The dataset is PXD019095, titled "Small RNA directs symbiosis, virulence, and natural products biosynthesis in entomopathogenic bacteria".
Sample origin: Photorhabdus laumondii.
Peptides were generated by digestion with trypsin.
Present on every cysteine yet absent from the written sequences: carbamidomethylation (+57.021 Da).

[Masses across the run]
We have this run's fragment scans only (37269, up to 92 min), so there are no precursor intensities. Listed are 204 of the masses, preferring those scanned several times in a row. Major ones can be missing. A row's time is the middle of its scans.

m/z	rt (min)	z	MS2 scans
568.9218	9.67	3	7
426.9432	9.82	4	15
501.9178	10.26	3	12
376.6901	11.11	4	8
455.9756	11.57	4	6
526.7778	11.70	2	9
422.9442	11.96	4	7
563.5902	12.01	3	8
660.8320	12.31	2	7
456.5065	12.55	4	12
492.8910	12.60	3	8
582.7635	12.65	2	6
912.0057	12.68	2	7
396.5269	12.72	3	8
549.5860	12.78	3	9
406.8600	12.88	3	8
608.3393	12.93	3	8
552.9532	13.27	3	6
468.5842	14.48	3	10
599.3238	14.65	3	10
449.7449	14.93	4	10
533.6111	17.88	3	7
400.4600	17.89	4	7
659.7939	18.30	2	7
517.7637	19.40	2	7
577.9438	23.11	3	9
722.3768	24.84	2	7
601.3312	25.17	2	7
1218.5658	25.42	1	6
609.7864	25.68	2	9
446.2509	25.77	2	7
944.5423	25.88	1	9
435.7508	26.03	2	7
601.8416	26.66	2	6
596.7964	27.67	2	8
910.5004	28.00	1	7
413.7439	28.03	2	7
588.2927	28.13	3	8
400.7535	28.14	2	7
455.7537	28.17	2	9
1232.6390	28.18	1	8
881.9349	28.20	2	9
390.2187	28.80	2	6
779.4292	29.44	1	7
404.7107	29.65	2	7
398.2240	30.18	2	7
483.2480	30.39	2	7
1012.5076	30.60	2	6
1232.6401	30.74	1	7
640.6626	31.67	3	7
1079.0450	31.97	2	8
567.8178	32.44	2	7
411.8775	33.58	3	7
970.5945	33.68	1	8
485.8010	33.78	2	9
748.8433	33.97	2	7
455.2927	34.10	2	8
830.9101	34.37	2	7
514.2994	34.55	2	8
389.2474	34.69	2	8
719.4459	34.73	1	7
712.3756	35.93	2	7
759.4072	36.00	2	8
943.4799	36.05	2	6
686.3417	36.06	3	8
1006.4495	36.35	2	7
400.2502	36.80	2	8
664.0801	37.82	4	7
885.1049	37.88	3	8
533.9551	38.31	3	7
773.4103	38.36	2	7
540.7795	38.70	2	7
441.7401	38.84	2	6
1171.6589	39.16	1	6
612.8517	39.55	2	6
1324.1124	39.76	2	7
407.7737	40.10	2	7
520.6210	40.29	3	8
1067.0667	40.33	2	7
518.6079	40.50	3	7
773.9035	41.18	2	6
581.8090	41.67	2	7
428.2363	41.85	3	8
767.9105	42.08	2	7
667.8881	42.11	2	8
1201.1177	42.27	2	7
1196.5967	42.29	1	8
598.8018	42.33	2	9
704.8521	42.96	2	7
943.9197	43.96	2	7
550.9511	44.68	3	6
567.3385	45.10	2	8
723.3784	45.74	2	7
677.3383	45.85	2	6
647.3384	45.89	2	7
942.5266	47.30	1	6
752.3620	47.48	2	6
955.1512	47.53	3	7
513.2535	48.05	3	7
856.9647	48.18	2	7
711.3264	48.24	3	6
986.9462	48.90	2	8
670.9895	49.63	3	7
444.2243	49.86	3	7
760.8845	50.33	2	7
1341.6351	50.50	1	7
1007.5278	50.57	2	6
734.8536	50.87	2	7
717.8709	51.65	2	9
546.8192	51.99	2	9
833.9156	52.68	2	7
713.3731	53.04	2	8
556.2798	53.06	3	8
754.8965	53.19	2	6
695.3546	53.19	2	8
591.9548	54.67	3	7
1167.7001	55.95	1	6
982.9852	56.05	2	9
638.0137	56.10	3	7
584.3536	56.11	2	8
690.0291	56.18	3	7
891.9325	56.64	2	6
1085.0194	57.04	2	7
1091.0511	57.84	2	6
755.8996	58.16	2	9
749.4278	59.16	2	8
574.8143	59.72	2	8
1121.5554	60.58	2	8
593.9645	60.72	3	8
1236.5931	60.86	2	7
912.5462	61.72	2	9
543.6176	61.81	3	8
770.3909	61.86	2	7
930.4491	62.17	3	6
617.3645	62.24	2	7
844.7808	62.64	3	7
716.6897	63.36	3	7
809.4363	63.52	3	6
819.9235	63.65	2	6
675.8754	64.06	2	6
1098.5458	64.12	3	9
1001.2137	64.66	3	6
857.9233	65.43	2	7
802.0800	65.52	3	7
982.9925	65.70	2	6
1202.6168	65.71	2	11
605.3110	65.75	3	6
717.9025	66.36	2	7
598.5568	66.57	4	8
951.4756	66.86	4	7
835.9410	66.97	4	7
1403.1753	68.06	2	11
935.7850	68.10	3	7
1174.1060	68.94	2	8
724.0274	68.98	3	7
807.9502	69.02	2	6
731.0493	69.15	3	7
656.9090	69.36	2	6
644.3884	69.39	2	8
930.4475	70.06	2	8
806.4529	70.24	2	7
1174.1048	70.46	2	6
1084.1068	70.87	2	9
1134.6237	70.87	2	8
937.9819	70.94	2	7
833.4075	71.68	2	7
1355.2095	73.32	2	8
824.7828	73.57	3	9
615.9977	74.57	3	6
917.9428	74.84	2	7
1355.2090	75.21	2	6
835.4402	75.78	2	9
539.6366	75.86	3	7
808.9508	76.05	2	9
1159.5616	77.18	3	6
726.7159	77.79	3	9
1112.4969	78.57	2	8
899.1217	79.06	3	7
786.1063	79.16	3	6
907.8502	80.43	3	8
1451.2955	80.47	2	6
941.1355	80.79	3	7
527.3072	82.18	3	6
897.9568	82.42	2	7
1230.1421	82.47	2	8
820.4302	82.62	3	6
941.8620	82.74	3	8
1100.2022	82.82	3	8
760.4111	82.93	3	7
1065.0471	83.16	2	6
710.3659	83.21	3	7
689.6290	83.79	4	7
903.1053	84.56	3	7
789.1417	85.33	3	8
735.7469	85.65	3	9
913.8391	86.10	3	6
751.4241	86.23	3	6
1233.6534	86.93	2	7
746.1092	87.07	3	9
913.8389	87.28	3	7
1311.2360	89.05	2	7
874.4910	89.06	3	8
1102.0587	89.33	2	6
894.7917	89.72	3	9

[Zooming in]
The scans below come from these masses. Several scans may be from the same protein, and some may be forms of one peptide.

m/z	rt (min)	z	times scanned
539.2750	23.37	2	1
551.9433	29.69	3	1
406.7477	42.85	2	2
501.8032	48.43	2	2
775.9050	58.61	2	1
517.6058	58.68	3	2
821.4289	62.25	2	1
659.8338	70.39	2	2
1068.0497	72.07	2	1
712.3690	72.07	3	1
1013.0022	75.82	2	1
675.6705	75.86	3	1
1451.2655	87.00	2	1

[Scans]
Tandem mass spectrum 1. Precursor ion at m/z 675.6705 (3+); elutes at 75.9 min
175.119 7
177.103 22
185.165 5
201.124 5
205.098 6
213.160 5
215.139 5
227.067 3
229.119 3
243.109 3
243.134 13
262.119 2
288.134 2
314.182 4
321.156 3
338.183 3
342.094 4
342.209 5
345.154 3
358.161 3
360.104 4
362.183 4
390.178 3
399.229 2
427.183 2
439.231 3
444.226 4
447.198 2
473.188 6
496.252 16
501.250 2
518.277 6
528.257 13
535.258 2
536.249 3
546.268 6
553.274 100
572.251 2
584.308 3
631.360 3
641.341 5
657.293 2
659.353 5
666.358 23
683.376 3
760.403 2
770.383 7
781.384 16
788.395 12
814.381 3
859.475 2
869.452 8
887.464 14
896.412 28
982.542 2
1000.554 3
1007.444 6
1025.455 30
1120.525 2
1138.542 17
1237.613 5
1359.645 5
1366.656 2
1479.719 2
Peak identities: 175.119 [y(1) +R] | 338.183 [y(2) +Y] | 439.231 [y(3) +T] | 496.252 [y(4) +G] | 553.274 [y(5) +G] | 666.358 [y(6) +I] | 781.384 [y(7) +D] | 896.412 [y(8) +D] | 1025.455 [y(9) +E] | 1138.542 [y(10) +L] | 1237.613 [y(11) +V] | 1366.656 [y(12) +E] | 205.098 [b(2) +GF] | 262.119 [b(3) +G] | 390.178 [b(5) +GA] | 447.198 [b(6) +G] | 546.268 [b(7) +V] | 659.353 [b(8) +L] | 788.395 [b(9) +E] | 887.464 [b(10) +V] | 1000.554 [b(11) +L] | 1359.645 [b(14) +EDD] | 321.156 [y(2)-17] | 535.258 [y(5)-18] | 536.249 [y(5)-17] | 1007.444 [y(9)-18] | 1120.525 [y(10)-18] | 528.257 [b(7)-18] | 641.341 [b(8)-18] | 770.383 [b(9)-18] | 869.452 [b(10)-18] | 982.542 [b(11)-18] | 177.103 [a(2)] | 362.183 [a(5)] | 518.277 [a(7)] | 631.360 [a(8)] | 760.403 [a(9)] | 859.475 [a(10)] | 185.165 [VL-28 internal] | 201.124 [EV-28 internal] | 213.160 [VL internal] | 215.139 [LE-28 internal] | 229.119 [EV internal] | 243.109 [GGAG internal] | 243.134 [LE internal] | 342.094 [EDD-18 internal] | 358.161 [LED internal] | 360.104 [EDD internal] | 399.229 [GVLE internal] | 473.188 [LEDD internal]
Peptide: GFGGAGVLEVLEDDIGGTYR
How sure: almost certain
Also possible: none found
Protein: Type II toxin-antitoxin system RelE/ParE family toxin (GPY51_24505, A0A6L9JUM5)

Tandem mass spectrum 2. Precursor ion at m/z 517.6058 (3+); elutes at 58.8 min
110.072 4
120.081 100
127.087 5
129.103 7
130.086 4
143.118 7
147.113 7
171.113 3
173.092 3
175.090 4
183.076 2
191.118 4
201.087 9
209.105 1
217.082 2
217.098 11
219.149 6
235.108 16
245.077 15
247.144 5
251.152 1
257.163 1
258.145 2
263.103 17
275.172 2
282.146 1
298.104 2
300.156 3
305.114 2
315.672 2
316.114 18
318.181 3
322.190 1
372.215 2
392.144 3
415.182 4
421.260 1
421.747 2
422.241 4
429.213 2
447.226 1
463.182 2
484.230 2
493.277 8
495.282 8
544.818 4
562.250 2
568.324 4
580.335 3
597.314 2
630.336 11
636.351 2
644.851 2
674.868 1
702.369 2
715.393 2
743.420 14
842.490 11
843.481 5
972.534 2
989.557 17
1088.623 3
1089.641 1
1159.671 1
Peak identities: 147.113 [y(1) +K] | 275.172 [y(2) +Q] | 422.241 [y(3) +F] | 493.277 [y(4) +A] | 247.144 [y(4)(2+)] | 630.336 [y(5) +H] | 315.672 [y(5)(2+)] | 743.420 [y(6) +L] | 372.215 [y(6)(2+)] | 842.490 [y(7) +V] | 421.747 [y(7)(2+)] | 989.557 [y(8) +F] | 495.282 [y(8)(2+)] | 1088.623 [y(9) +V] | 544.818 [y(9)(2+)] | 1159.671 [y(10) +A] | 580.335 [y(10)(2+)] | 644.851 [y(11)(2+) +E] | 702.369 [y(12)(2+) +D] | 263.103 [b(2) +FD] | 392.144 [b(3) +E] | 463.182 [b(4) +A] | 562.250 [b(5) +V] | 129.103 [y(1)-18] | 130.086 [y(1)-17] | 257.163 [y(2)-18] | 258.145 [y(2)-17] | 972.534 [y(8)-17] | 235.108 [a(2)] | 143.118 [AV-28 internal] | 171.113 [AV internal] | 173.092 [EA-28 internal] | 183.076 [EA-18 internal] | 201.087 [EA internal] | 209.105 [HA internal] | 217.082 [DE-28 internal] | 245.077 [DE internal] | 251.152 [LH internal] | 282.146 [EAV-18 internal] | 298.104 [DEA-18 internal] | 300.156 [EAV internal] | 316.114 [DEA internal] | 318.181 [AVF internal] | 322.190 [LHA internal] | 415.182 [DEAV internal] | 421.260 [VLHA internal] | 447.226 [EAVF internal] | 484.230 [HAFQ internal] | 110.072 [immonium H] | 120.081 [immonium F] | 843.481 [y(7) 13C] | 1089.641 [y(9) 13C]
Peptide: FDEAVFVLHAFQK
How sure: almost certain
Also possible: none found
Protein: Type II toxin-antitoxin system RelE/ParE family toxin (GPY51_24505, A0A6L9JUM5)

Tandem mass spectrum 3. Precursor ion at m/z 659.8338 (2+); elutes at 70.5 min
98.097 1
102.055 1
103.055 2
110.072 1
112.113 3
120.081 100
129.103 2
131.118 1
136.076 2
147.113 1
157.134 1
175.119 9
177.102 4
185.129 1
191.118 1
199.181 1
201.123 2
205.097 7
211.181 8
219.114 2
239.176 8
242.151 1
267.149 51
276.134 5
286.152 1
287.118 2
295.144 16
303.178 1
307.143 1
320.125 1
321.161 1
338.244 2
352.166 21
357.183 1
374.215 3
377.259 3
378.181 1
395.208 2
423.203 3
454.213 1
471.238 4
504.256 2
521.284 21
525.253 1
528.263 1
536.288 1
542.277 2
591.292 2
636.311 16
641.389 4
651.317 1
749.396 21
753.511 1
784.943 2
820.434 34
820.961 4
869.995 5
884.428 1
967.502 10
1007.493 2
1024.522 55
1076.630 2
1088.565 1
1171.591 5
Peak identities: 175.119 [y(1) +R] | 303.178 [y(2) +Q] | 374.215 [y(3) +A] | 521.284 [y(4) +F] | 636.311 [y(5) +D] | 749.396 [y(6) +L] | 820.434 [y(7) +A] | 967.502 [y(8) +F] | 1024.522 [y(9) +G] | 1171.591 [y(10) +F] | 295.144 [b(2) +FF] | 352.166 [b(3) +G] | 286.152 [y(2)-17] | 504.256 [y(4)-17] | 1007.493 [y(9)-17] | 267.149 [a(2)] | 651.317 [prec-17(2+)] | 157.134 [AL-28 internal] | 177.102 [FG-28 internal] | 185.129 [AL internal] | 191.118 [FA-28 internal] | 205.097 [FG internal] | 219.114 [FA internal] | 276.134 [GFA internal] | 423.203 [FGFA internal] | 120.081 [immonium F]
Peptide: FFGFALDFAQR
How sure: almost certain
Also possible: none found
Protein: Type II toxin-antitoxin system RelE/ParE family toxin (GPY51_24505, A0A6L9JUM5)

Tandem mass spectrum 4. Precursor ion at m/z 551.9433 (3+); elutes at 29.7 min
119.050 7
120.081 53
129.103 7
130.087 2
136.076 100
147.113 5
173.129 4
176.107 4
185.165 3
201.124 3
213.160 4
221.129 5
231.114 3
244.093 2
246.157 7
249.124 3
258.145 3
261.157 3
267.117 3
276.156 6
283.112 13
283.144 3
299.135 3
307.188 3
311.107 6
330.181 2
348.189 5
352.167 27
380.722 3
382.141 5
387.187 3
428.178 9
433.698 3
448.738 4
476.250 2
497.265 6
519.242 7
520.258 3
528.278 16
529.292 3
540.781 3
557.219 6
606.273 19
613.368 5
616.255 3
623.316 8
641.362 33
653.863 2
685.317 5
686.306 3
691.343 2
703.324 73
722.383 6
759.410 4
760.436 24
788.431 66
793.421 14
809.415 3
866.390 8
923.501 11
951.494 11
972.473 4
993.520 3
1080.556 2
Peak identities: 147.113 [y(1) +K] | 276.156 [y(2) +E] | 519.242 [y(4) +NE] | 606.273 [y(5) +S] | 703.324 [y(6) +P] | 352.167 [y(6)(2+)] | 866.390 [y(7) +Y] | 433.698 [y(7)(2+)] | 528.278 [b(4)] | 641.362 [b(5) +L] | 788.431 [b(6) +F] | 951.494 [b(7) +Y] | 476.250 [b(7)(2+)] | 129.103 [y(1)-18] | 130.087 [y(1)-17] | 258.145 [y(2)-18] | 387.187 [y(3)-18] | 685.317 [y(6)-18] | 686.306 [y(6)-17] | 613.368 [a(5)] | 760.436 [a(6)] | 923.501 [a(7)] | 244.093 [NE internal] | 261.157 [LF internal] | 299.135 [PSN internal] | 428.178 [PSNE internal] | 557.219 [PSNEE internal] | 120.081 [immonium F] | 136.076 [immonium Y]
Peptide: IREELFYPSNEEK
How sure: almost certain
Also possible: none found
Protein: ATP-dependent RNA helicase RhlB (rhlB, Q7MYL2)

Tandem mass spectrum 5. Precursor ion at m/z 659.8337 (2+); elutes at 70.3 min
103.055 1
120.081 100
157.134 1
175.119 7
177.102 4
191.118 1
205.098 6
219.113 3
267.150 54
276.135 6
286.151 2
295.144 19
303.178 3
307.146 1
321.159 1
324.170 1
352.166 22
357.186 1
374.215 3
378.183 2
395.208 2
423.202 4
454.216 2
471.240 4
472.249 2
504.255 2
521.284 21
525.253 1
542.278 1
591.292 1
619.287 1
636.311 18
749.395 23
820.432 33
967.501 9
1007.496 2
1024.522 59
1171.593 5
The same precursor as scan 3 and at about the same time. The peaks in common include scan 3's y(3), y(4), y(5), y(6), y(7), y(8), y(9) and y(10).
Peak identities: 175.119 [y(1) +R] | 303.178 [y(2) +Q] | 374.215 [y(3) +A] | 521.284 [y(4) +F] | 636.311 [y(5) +D] | 749.395 [y(6) +L] | 820.432 [y(7) +A] | 967.501 [y(8) +F] | 1024.522 [y(9) +G] | 1171.593 [y(10) +F] | 295.144 [b(2) +FF] | 352.166 [b(3) +G] | 286.151 [y(2)-17] | 357.186 [y(3)-17] | 504.255 [y(4)-17] | 619.287 [y(5)-17] | 1007.496 [y(9)-17] | 267.150 [a(2)] | 324.170 [a(3)] | 177.102 [FG-28 internal] | 191.118 [FA-28 internal] | 205.098 [FG internal] | 219.113 [FA internal] | 276.135 [GFA internal] | 423.202 [FGFA internal] | 120.081 [immonium F]
Peptide: FFGFALDFAQR
How sure: almost certain
Also possible: none found
Protein: Type II toxin-antitoxin system RelE/ParE family toxin (GPY51_24505, A0A6L9JUM5)

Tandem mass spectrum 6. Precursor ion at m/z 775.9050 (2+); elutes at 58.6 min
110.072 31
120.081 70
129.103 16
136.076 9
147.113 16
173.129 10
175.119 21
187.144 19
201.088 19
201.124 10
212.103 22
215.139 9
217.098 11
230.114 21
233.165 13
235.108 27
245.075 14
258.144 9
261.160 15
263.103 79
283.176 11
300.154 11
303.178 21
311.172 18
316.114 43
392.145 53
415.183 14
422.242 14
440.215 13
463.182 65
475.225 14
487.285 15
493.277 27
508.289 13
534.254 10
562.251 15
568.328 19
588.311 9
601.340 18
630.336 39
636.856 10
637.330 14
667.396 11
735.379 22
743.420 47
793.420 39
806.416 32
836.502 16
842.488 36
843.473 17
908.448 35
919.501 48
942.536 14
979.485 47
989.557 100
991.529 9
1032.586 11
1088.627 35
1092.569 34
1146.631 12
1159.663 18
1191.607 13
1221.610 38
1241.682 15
The same neutral mass as scan 2, in a different charge state and at about the same time. Shared peaks include that scan's y(3), y(4), y(5), y(6), y(7), y(8), y(9) and y(10).
Peak identities: 147.113 [y(1) +K] | 422.242 [y(3) +FQ] | 493.277 [y(4) +A] | 630.336 [y(5) +H] | 743.420 [y(6) +L] | 842.488 [y(7) +V] | 989.557 [y(8) +F] | 1088.627 [y(9) +V] | 1159.663 [y(10) +A] | 263.103 [b(2) +FD] | 392.145 [b(3) +E] | 463.182 [b(4) +A] | 562.251 [b(5) +V] | 129.103 [y(1)-18] | 258.144 [y(2)-17] | 235.108 [a(2)] | 534.254 [a(5)] | 201.088 [EA internal] | 245.075 [DE internal] | 300.154 [EAV internal] | 316.114 [DEA internal] | 415.183 [DEAV internal] | 110.072 [immonium H] | 120.081 [immonium F]
Peptide: FDEAVFVLHAFQK
How sure: almost certain
Also possible: none found
Protein: Type II toxin-antitoxin system RelE/ParE family toxin (GPY51_24505, A0A6L9JUM5)

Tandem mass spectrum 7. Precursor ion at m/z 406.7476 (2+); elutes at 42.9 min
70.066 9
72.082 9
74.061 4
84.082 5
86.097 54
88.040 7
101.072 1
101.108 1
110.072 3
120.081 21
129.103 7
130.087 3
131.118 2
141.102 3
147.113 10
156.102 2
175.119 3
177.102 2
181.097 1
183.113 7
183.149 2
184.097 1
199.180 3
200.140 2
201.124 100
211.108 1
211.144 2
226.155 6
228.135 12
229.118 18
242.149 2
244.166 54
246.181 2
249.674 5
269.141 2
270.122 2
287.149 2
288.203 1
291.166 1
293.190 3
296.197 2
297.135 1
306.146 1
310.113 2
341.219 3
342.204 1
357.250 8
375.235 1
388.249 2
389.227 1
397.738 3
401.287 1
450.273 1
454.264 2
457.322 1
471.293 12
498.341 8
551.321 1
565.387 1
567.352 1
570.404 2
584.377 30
Peak identities: 147.113 [y(1) +K] | 244.166 [y(2) +P] | 357.250 [y(3) +L] | 471.293 [y(4) +N] | 584.377 [y(5) +L] | 229.118 [b(2) +DL] | 342.204 [b(3) +L] | 129.103 [y(1)-18] | 130.087 [y(1)-17] | 226.155 [y(2)-18] | 454.264 [y(4)-17] | 567.352 [y(5)-17] | 211.108 [b(2)-18] | 551.321 [b(5)-18] | 88.040 [a(1)] | 201.124 [a(2)] | 183.149 [LP-28 internal] | 200.140 [LN-28 internal] | 211.144 [LP internal] | 228.135 [LN internal] | 341.219 [LLN internal] | 70.066 [immonium P] | 84.082 [immonium K-17] | 86.097 [immonium L/I] | 101.108 [immonium K]
Peptide: DLLNLPK
How sure: almost certain
Also possible: none found
Protein: Type II toxin-antitoxin system RelE/ParE family toxin (GPY51_24505, A0A6L9JUM5)

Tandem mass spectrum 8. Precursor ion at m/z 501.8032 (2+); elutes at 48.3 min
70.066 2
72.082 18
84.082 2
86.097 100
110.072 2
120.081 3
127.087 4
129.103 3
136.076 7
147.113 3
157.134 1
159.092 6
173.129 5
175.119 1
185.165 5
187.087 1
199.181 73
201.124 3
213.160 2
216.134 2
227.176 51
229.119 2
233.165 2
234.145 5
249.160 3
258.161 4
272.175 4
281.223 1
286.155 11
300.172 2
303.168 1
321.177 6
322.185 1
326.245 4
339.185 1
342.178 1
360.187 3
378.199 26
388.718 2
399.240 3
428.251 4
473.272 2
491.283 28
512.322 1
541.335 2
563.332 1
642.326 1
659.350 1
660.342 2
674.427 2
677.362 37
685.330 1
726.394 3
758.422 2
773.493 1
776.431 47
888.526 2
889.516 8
Peak identities: 147.113 [y(1) +K] | 234.145 [y(2) +S] | 321.177 [y(3) +S] | 378.199 [y(4) +G] | 491.283 [y(5) +I] | 677.362 [y(6) +W] | 339.185 [y(6)(2+)] | 776.431 [y(7) +V] | 388.718 [y(7)(2+)] | 889.516 [y(8) +L] | 227.176 [b(2) +LL] | 326.245 [b(3) +V] | 512.322 [b(4) +W] | 129.103 [y(1)-18] | 216.134 [y(2)-18] | 303.168 [y(3)-18] | 360.187 [y(4)-18] | 473.272 [y(5)-18] | 659.350 [y(6)-18] | 660.342 [y(6)-17] | 758.422 [y(7)-18] | 199.181 [a(2)] | 185.165 [LV-28 internal] | 213.160 [LV internal] | 258.161 [VW-28 internal] | 272.175 [WI-28 internal] | 286.155 [VW internal] | 300.172 [WI internal] | 399.240 [LVW internal] | 72.082 [immonium V] | 84.082 [immonium K-17] | 86.097 [immonium L/I] | 159.092 [immonium W] | 322.185 [y(3) 13C]
Peptide: LLVWIGSSK
How sure: almost certain
Also possible: none found
Protein: Type II toxin-antitoxin system RelE/ParE family toxin (GPY51_24505, A0A6L9JUM5)

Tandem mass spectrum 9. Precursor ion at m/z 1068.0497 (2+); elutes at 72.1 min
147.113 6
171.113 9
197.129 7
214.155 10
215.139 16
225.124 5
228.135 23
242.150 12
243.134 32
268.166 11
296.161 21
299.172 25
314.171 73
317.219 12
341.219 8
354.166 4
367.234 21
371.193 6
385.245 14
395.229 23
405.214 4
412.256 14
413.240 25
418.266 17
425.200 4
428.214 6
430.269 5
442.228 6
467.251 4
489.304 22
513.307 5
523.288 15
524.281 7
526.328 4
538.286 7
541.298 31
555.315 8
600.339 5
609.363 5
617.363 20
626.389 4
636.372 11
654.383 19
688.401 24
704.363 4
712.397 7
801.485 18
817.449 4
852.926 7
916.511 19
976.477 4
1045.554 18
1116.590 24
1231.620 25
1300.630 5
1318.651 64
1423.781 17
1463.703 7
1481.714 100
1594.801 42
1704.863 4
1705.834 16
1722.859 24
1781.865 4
Peak identities: 147.113 [y(1) +K] | 317.219 [y(3) +GL] | 418.266 [y(4) +T] | 489.304 [y(5) +A] | 617.363 [y(6) +Q] | 688.401 [y(7) +A] | 801.485 [y(8) +L] | 916.511 [y(9) +D] | 1045.554 [y(10) +E] | 1116.590 [y(11) +A] | 1231.620 [y(12) +D] | 1318.651 [y(13) +S] | 1481.714 [y(14) +Y] | 1594.801 [y(15) +I] | 1722.859 [y(16) +Q] | 243.134 [b(2) +EL] | 314.171 [b(3) +A] | 413.240 [b(4) +V] | 541.298 [b(5) +Q] | 654.383 [b(6) +I] | 817.449 [b(7) +Y] | 600.339 [y(6)-17] | 1300.630 [y(13)-18] | 1463.703 [y(14)-18] | 1705.834 [y(16)-17] | 852.926 [y(16)-18(2+)] | 225.124 [b(2)-18] | 296.161 [b(3)-18] | 395.229 [b(4)-18] | 636.372 [b(6)-18] | 215.139 [a(2)] | 385.245 [a(4)] | 513.307 [a(5)] | 626.389 [a(6)] | 171.113 [AV internal] | 214.155 [QI-28 internal] | 228.135 [VQ internal] | 242.150 [QI internal] | 299.172 [AVQ internal] | 341.219 [VQI internal] | 405.214 [QIY internal] | 412.256 [LAVQ internal] | 428.214 [DLAQ internal]
Peptide: ELAVQIYSDAEDLAQATGLK
How sure: almost certain
Also possible: none found
Protein: ATP-dependent RNA helicase RhlB (rhlB, Q7MYL2)

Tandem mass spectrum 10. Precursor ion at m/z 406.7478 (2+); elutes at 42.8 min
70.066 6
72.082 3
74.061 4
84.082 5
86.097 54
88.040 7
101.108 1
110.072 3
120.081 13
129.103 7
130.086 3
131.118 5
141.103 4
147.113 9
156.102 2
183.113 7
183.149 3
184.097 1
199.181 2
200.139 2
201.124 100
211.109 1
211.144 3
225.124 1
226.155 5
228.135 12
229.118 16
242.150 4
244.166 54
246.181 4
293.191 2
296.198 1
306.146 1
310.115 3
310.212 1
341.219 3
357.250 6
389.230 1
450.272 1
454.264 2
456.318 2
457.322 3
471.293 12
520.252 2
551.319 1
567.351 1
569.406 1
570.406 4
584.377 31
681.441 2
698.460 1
Same precursor as scan 7 and at about the same time. The peaks in common include that scan's b(2), y(1), y(2), y(3), y(4) and y(5).
Peak identities: 147.113 [y(1) +K] | 244.166 [y(2) +P] | 357.250 [y(3) +L] | 471.293 [y(4) +N] | 584.377 [y(5) +L] | 229.118 [b(2) +DL] | 129.103 [y(1)-18] | 130.086 [y(1)-17] | 226.155 [y(2)-18] | 454.264 [y(4)-17] | 567.351 [y(5)-17] | 211.109 [b(2)-18] | 551.319 [b(5)-18] | 88.040 [a(1)] | 201.124 [a(2)] | 183.149 [LP-28 internal] | 200.139 [LN-28 internal] | 211.144 [LP internal] | 228.135 [LN internal] | 341.219 [LLN internal] | 70.066 [immonium P] | 84.082 [immonium K-17] | 86.097 [immonium L/I] | 101.108 [immonium K]
Peptide: DLLNLPK
How sure: almost certain
Also possible: none found
Protein: Type II toxin-antitoxin system RelE/ParE family toxin (GPY51_24505, A0A6L9JUM5)

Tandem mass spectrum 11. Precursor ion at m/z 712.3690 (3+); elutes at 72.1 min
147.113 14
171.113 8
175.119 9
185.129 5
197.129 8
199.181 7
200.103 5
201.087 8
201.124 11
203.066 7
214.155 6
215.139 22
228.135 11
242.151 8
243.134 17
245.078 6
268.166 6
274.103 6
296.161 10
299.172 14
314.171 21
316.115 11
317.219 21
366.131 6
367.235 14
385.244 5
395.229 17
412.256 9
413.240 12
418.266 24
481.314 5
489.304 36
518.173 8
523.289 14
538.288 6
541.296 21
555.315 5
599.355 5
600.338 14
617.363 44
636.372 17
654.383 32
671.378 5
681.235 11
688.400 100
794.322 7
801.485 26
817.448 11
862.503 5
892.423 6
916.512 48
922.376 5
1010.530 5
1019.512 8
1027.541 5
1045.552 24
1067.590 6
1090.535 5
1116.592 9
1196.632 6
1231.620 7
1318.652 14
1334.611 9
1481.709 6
Same neutral mass as scan 9, at another charge and at about the same time. Shared peaks include scan 9's y(7), y(8), y(9), y(10), y(11), y(12), y(13) and y(14).
Peak identities: 147.113 [y(1) +K] | 317.219 [y(3) +GL] | 418.266 [y(4) +T] | 489.304 [y(5) +A] | 617.363 [y(6) +Q] | 688.400 [y(7) +A] | 801.485 [y(8) +L] | 916.512 [y(9) +D] | 1045.552 [y(10) +E] | 1116.592 [y(11) +A] | 1231.620 [y(12) +D] | 1318.652 [y(13) +S] | 1481.709 [y(14) +Y] | 243.134 [b(2) +EL] | 314.171 [b(3) +A] | 413.240 [b(4) +V] | 541.296 [b(5) +Q] | 654.383 [b(6) +I] | 817.448 [b(7) +Y] | 1019.512 [b(9) +SD] | 1090.535 [b(10) +A] | 1334.611 [b(12) +ED] | 201.124 [y(4)-17(2+)] | 599.355 [y(6)-18] | 600.338 [y(6)-17] | 671.378 [y(7)-17] | 1027.541 [y(10)-18] | 296.161 [b(3)-18] | 395.229 [b(4)-18] | 636.372 [b(6)-18] | 215.139 [a(2)] | 385.244 [a(4)] | 171.113 [AV internal] | 185.129 [LA internal] | 200.103 [AQ internal] | 201.087 [AE internal] | 203.066 [SD internal] | 214.155 [QI-28 internal] | 228.135 [VQ internal] | 242.151 [QI internal] | 245.078 [ED internal] | 274.103 [SDA internal] | 299.172 [AVQ internal] | 316.115 [DAE internal] | 366.131 [YSD internal] | 412.256 [LAVQ internal]
Peptide: ELAVQIYSDAEDLAQATGLK
How sure: almost certain
Also possible: none found
Protein: ATP-dependent RNA helicase RhlB (rhlB, Q7MYL2)

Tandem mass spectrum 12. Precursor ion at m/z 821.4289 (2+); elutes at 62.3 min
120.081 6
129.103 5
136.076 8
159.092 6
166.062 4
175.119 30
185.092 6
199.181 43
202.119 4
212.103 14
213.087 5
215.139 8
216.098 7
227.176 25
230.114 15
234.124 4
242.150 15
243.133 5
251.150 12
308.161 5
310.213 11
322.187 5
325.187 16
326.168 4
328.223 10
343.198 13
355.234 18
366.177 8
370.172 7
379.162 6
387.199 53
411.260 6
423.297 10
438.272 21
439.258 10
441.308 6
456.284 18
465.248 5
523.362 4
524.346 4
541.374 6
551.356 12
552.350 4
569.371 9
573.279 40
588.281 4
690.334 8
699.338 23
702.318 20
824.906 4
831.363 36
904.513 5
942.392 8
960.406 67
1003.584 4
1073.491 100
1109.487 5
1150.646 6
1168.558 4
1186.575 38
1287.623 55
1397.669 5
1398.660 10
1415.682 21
Peak identities: 175.119 [y(1) +R] | 387.199 [y(3) +PD] | 573.279 [y(4) +W] | 702.318 [y(5) +E] | 831.363 [y(6) +E] | 960.406 [y(7) +E] | 1073.491 [y(8) +L] | 1186.575 [y(9) +L] | 1287.623 [y(10) +T] | 1415.682 [y(11) +Q] | 227.176 [b(2) +LL] | 355.234 [b(3) +Q] | 456.284 [b(4) +T] | 569.371 [b(5) +L] | 370.172 [y(3)-17] | 942.392 [y(7)-18] | 1168.558 [y(9)-18] | 1397.669 [y(11)-18] | 1398.660 [y(11)-17] | 699.338 [y(11)-18(2+)] | 438.272 [b(4)-18] | 439.258 [b(4)-17] | 551.356 [b(5)-18] | 199.181 [a(2)] | 541.374 [a(5)] | 185.092 [PD-28 internal] | 202.119 [QT-28 internal] | 212.103 [QT-18 internal] | 213.087 [PD internal] | 215.139 [TL internal] | 230.114 [QT internal] | 242.150 [LQ internal] | 243.133 [LE internal] | 310.213 [TLL-18 internal] | 325.187 [LQT-18 internal] | 328.223 [TLL internal] | 343.198 [LQT internal] | 159.092 [immonium W]
Peptide: LLQTLLEEEWPDR
How sure: almost certain
Also possible: none found
Protein: ATP-dependent RNA helicase RhlB (rhlB, Q7MYL2)

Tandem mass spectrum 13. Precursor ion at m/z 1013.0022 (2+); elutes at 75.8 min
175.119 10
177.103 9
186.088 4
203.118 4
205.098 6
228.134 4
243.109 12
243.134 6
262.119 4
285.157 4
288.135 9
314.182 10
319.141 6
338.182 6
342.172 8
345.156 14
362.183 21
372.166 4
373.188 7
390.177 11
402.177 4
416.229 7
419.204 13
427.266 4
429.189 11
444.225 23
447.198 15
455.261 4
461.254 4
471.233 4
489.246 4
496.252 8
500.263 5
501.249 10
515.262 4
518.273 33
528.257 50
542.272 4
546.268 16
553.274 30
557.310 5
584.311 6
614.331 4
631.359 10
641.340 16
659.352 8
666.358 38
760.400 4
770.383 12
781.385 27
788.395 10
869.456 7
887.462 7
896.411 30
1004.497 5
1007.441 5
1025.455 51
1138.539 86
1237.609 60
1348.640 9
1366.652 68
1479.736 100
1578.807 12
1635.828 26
Same neutral mass as scan 1, at another charge and at about the same time. Shared peaks include that scan's y(5), y(6), y(7), y(8), y(9), y(10), y(11) and y(12).
Peak identities: 175.119 [y(1) +R] | 338.182 [y(2) +Y] | 496.252 [y(4) +GT] | 553.274 [y(5) +G] | 666.358 [y(6) +I] | 781.385 [y(7) +D] | 896.411 [y(8) +D] | 1025.455 [y(9) +E] | 1138.539 [y(10) +L] | 1237.609 [y(11) +V] | 1366.652 [y(12) +E] | 1479.736 [y(13) +L] | 1578.807 [y(14) +V] | 1635.828 [y(15) +G] | 205.098 [b(2) +GF] | 262.119 [b(3) +G] | 319.141 [b(4) +G] | 390.177 [b(5) +A] | 447.198 [b(6) +G] | 546.268 [b(7) +V] | 659.352 [b(8) +L] | 788.395 [b(9) +E] | 887.462 [b(10) +V] | 1007.441 [y(9)-18] | 1348.640 [y(12)-18] | 372.166 [b(5)-18] | 429.189 [b(6)-18] | 528.257 [b(7)-18] | 641.340 [b(8)-18] | 770.383 [b(9)-18] | 869.456 [b(10)-18] | 177.103 [a(2)] | 362.183 [a(5)] | 419.204 [a(6)] | 518.273 [a(7)] | 631.359 [a(8)] | 760.400 [a(9)] | 1004.497 [prec-17(2+)] | 186.088 [GGA internal] | 228.134 [AGV internal] | 243.109 [GGAG internal] | 243.134 [LE internal] | 285.157 [GAGV internal]
Peptide: GFGGAGVLEVLEDDIGGTYR
How sure: almost certain
Also possible: none found
Protein: Type II toxin-antitoxin system RelE/ParE family toxin (GPY51_24505, A0A6L9JUM5)

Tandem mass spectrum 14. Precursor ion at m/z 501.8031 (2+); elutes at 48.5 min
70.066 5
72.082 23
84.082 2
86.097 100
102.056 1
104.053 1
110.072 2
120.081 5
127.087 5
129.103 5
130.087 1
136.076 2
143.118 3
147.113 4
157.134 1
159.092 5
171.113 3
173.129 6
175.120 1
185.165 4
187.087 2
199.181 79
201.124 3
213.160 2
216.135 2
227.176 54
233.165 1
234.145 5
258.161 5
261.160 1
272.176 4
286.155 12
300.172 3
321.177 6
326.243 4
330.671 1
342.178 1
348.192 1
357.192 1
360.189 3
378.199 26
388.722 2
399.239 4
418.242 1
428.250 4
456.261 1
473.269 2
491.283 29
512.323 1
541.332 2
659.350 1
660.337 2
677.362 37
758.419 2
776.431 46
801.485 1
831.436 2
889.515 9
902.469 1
Same precursor as scan 8 and at about the same time. The peaks in common include that scan's y(2), y(3), y(4), y(5), y(6), y(7), y(7)(2+) and y(8).
Peak identities: 147.113 [y(1) +K] | 234.145 [y(2) +S] | 321.177 [y(3) +S] | 378.199 [y(4) +G] | 491.283 [y(5) +I] | 677.362 [y(6) +W] | 776.431 [y(7) +V] | 388.722 [y(7)(2+)] | 889.515 [y(8) +L] | 227.176 [b(2) +LL] | 326.243 [b(3) +V] | 512.323 [b(4) +W] | 129.103 [y(1)-18] | 130.087 [y(1)-17] | 216.135 [y(2)-18] | 360.189 [y(4)-18] | 473.269 [y(5)-18] | 659.350 [y(6)-18] | 660.337 [y(6)-17] | 330.671 [y(6)-17(2+)] | 758.419 [y(7)-18] | 199.181 [a(2)] | 143.118 [IG-28 internal] | 171.113 [IG internal] | 185.165 [LV-28 internal] | 213.160 [LV internal] | 258.161 [VW-28 internal] | 272.176 [WI-28 internal] | 286.155 [VW internal] | 300.172 [WI internal] | 357.192 [WIG internal] | 399.239 [LVW internal] | 456.261 [VWIG internal] | 72.082 [immonium V] | 84.082 [immonium K-17] | 86.097 [immonium L/I] | 159.092 [immonium W]
Peptide: LLVWIGSSK
How sure: almost certain
Also possible: none found
Protein: Type II toxin-antitoxin system RelE/ParE family toxin (GPY51_24505, A0A6L9JUM5)

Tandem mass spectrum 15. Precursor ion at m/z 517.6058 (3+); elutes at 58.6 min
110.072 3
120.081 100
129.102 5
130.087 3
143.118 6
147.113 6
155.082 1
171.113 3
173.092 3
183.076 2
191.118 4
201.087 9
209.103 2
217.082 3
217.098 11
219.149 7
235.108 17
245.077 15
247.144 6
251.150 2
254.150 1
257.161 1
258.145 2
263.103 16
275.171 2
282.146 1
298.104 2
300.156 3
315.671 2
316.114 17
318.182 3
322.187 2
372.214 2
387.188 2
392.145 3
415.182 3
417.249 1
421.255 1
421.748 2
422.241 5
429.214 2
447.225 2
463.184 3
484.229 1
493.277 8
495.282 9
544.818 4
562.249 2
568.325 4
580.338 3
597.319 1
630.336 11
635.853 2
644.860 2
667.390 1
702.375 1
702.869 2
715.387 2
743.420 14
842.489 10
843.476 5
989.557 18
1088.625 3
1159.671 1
Same precursor as scan 2 and at about the same time. Shared peaks include that scan's y(8), y(8)(2+), y(9), y(9)(2+), y(10), y(10)(2+), y(11)(2+) and y(12)(2+).
Peak identities: 147.113 [y(1) +K] | 275.171 [y(2) +Q] | 422.241 [y(3) +F] | 493.277 [y(4) +A] | 247.144 [y(4)(2+)] | 630.336 [y(5) +H] | 315.671 [y(5)(2+)] | 743.420 [y(6) +L] | 372.214 [y(6)(2+)] | 842.489 [y(7) +V] | 421.748 [y(7)(2+)] | 989.557 [y(8) +F] | 495.282 [y(8)(2+)] | 1088.625 [y(9) +V] | 544.818 [y(9)(2+)] | 1159.671 [y(10) +A] | 580.338 [y(10)(2+)] | 644.860 [y(11)(2+) +E] | 702.375 [y(12)(2+) +D] | 263.103 [b(2) +FD] | 392.145 [b(3) +E] | 463.184 [b(4) +A] | 562.249 [b(5) +V] | 129.102 [y(1)-18] | 130.087 [y(1)-17] | 257.161 [y(2)-18] | 258.145 [y(2)-17] | 635.853 [y(11)-18(2+)] | 235.108 [a(2)] | 143.118 [AV-28 internal] | 171.113 [AV internal] | 173.092 [EA-28 internal] | 183.076 [EA-18 internal] | 201.087 [EA internal] | 209.103 [HA internal] | 217.082 [DE-28 internal] | 245.077 [DE internal] | 251.150 [LH internal] | 282.146 [EAV-18 internal] | 298.104 [DEA-18 internal] | 300.156 [EAV internal] | 316.114 [DEA internal] | 318.182 [AVF internal] | 322.187 [LHA internal] | 415.182 [DEAV internal] | 417.249 [AVFV internal] | 421.255 [VLHA internal] | 447.225 [EAVF internal] | 484.229 [HAFQ internal] | 110.072 [immonium H] | 120.081 [immonium F] | 702.869 [y(12)(2+) 13C]
Peptide: FDEAVFVLHAFQK
How sure: almost certain
Also possible: none found
Protein: Type II toxin-antitoxin system RelE/ParE family toxin (GPY51_24505, A0A6L9JUM5)

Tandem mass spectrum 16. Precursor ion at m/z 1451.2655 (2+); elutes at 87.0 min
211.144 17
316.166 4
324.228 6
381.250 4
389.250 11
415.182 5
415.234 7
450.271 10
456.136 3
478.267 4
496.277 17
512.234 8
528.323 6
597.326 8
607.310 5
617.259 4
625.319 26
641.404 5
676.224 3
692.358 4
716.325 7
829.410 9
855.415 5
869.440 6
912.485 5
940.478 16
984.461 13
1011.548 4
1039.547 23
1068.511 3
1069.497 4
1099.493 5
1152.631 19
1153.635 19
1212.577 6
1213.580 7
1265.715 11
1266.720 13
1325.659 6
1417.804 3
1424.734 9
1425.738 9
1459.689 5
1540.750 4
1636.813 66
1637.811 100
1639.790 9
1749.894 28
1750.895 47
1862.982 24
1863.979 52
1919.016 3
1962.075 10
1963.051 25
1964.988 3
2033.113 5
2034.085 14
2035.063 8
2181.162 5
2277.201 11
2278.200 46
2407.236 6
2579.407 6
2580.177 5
Peak identities: -
Peptide: unknown

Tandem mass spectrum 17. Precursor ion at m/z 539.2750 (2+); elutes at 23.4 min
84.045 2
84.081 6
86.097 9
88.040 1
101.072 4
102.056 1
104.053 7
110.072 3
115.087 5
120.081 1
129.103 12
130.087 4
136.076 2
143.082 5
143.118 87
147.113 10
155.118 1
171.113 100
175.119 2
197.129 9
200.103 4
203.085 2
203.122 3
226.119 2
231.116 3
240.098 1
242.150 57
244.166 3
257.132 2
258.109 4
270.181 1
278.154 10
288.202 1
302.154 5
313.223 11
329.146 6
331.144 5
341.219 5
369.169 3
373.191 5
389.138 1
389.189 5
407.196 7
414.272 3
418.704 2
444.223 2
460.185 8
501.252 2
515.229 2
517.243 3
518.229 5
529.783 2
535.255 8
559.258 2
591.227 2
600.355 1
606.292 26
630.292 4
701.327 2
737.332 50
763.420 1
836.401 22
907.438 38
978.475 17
Peak identities: 147.113 [y(1) +K] | 278.154 [y(2) +M] | 407.196 [y(3) +E] | 535.255 [y(4) +Q] | 606.292 [y(5) +A] | 737.332 [y(6) +M] | 369.169 [y(6)(2+)] | 836.401 [y(7) +V] | 418.704 [y(7)(2+)] | 907.438 [y(8) +A] | 978.475 [y(9) +A] | 171.113 [b(2) +VA] | 242.150 [b(3) +A] | 341.219 [b(4) +V] | 129.103 [y(1)-18] | 130.087 [y(1)-17] | 389.189 [y(3)-18] | 517.243 [y(4)-18] | 518.229 [y(4)-17] | 143.118 [a(2)] | 313.223 [a(4)] | 115.087 [AA-28 internal] | 143.082 [AA internal] | 200.103 [AQ internal] | 203.085 [MA internal] | 203.122 [VM-28 internal] | 231.116 [VM internal] | 240.098 [QE-18 internal] | 258.109 [QE internal] | 302.154 [AVM internal] | 329.146 [AQE internal] | 331.144 [MAQ internal] | 373.191 [AAVM internal] | 460.185 [MAQE internal] | 84.045 [immonium E-18] | 84.081 [immonium K-17] | 101.072 [immonium Q] | 102.056 [immonium E] | 104.053 [immonium M]
Peptide: VAAVMAQEMK
How sure: almost certain
Also possible: none found
Protein: Type II toxin-antitoxin system RelE/ParE family toxin (GPY51_24505, A0A6L9JUM5)

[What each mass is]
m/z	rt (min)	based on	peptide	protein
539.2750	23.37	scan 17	VAAVMAQEMK	Type II toxin-antitoxin system RelE/ParE family toxin (A0A6L9JUM5)
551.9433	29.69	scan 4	IREELFYPSNEEK	rhlB
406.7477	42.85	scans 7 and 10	DLLNLPK	Type II toxin-antitoxin system RelE/ParE family toxin (A0A6L9JUM5)
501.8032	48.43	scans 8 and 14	LLVWIGSSK	Type II toxin-antitoxin system RelE/ParE family toxin (A0A6L9JUM5)
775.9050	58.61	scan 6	FDEAVFVLHAFQK	Type II toxin-antitoxin system RelE/ParE family toxin (A0A6L9JUM5)
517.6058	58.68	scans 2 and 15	FDEAVFVLHAFQK	Type II toxin-antitoxin system RelE/ParE family toxin (A0A6L9JUM5)
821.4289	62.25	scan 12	LLQTLLEEEWPDR	rhlB
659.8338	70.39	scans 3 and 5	FFGFALDFAQR	Type II toxin-antitoxin system RelE/ParE family toxin (A0A6L9JUM5)
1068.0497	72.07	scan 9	ELAVQIYSDAEDLAQATGLK	rhlB
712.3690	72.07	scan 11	ELAVQIYSDAEDLAQATGLK	rhlB
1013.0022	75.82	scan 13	GFGGAGVLEVLEDDIGGTYR	Type II toxin-antitoxin system RelE/ParE family toxin (A0A6L9JUM5)
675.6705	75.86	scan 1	GFGGAGVLEVLEDDIGGTYR	Type II toxin-antitoxin system RelE/ParE family toxin (A0A6L9JUM5)
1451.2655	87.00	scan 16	not assigned	-

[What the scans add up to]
- Scans 1, 2, 3, 5, 6, 7, 8, 10, 13, 14, 15 and 17: 6 peptides of Type II toxin-antitoxin system RelE/ParE family toxin (GPY51_24505, A0A6L9JUM5). These scans cover residues 8-16, 18-24, 29-39, 51-70, 77-89 and 111-120 of its 126 residues.
- Scans 4, 9, 11 and 12: 3 peptides of ATP-dependent RNA helicase RhlB (rhlB, Q7MYL2). These scans cover residues 95-114, 231-243 and 246-258 of its 428 residues.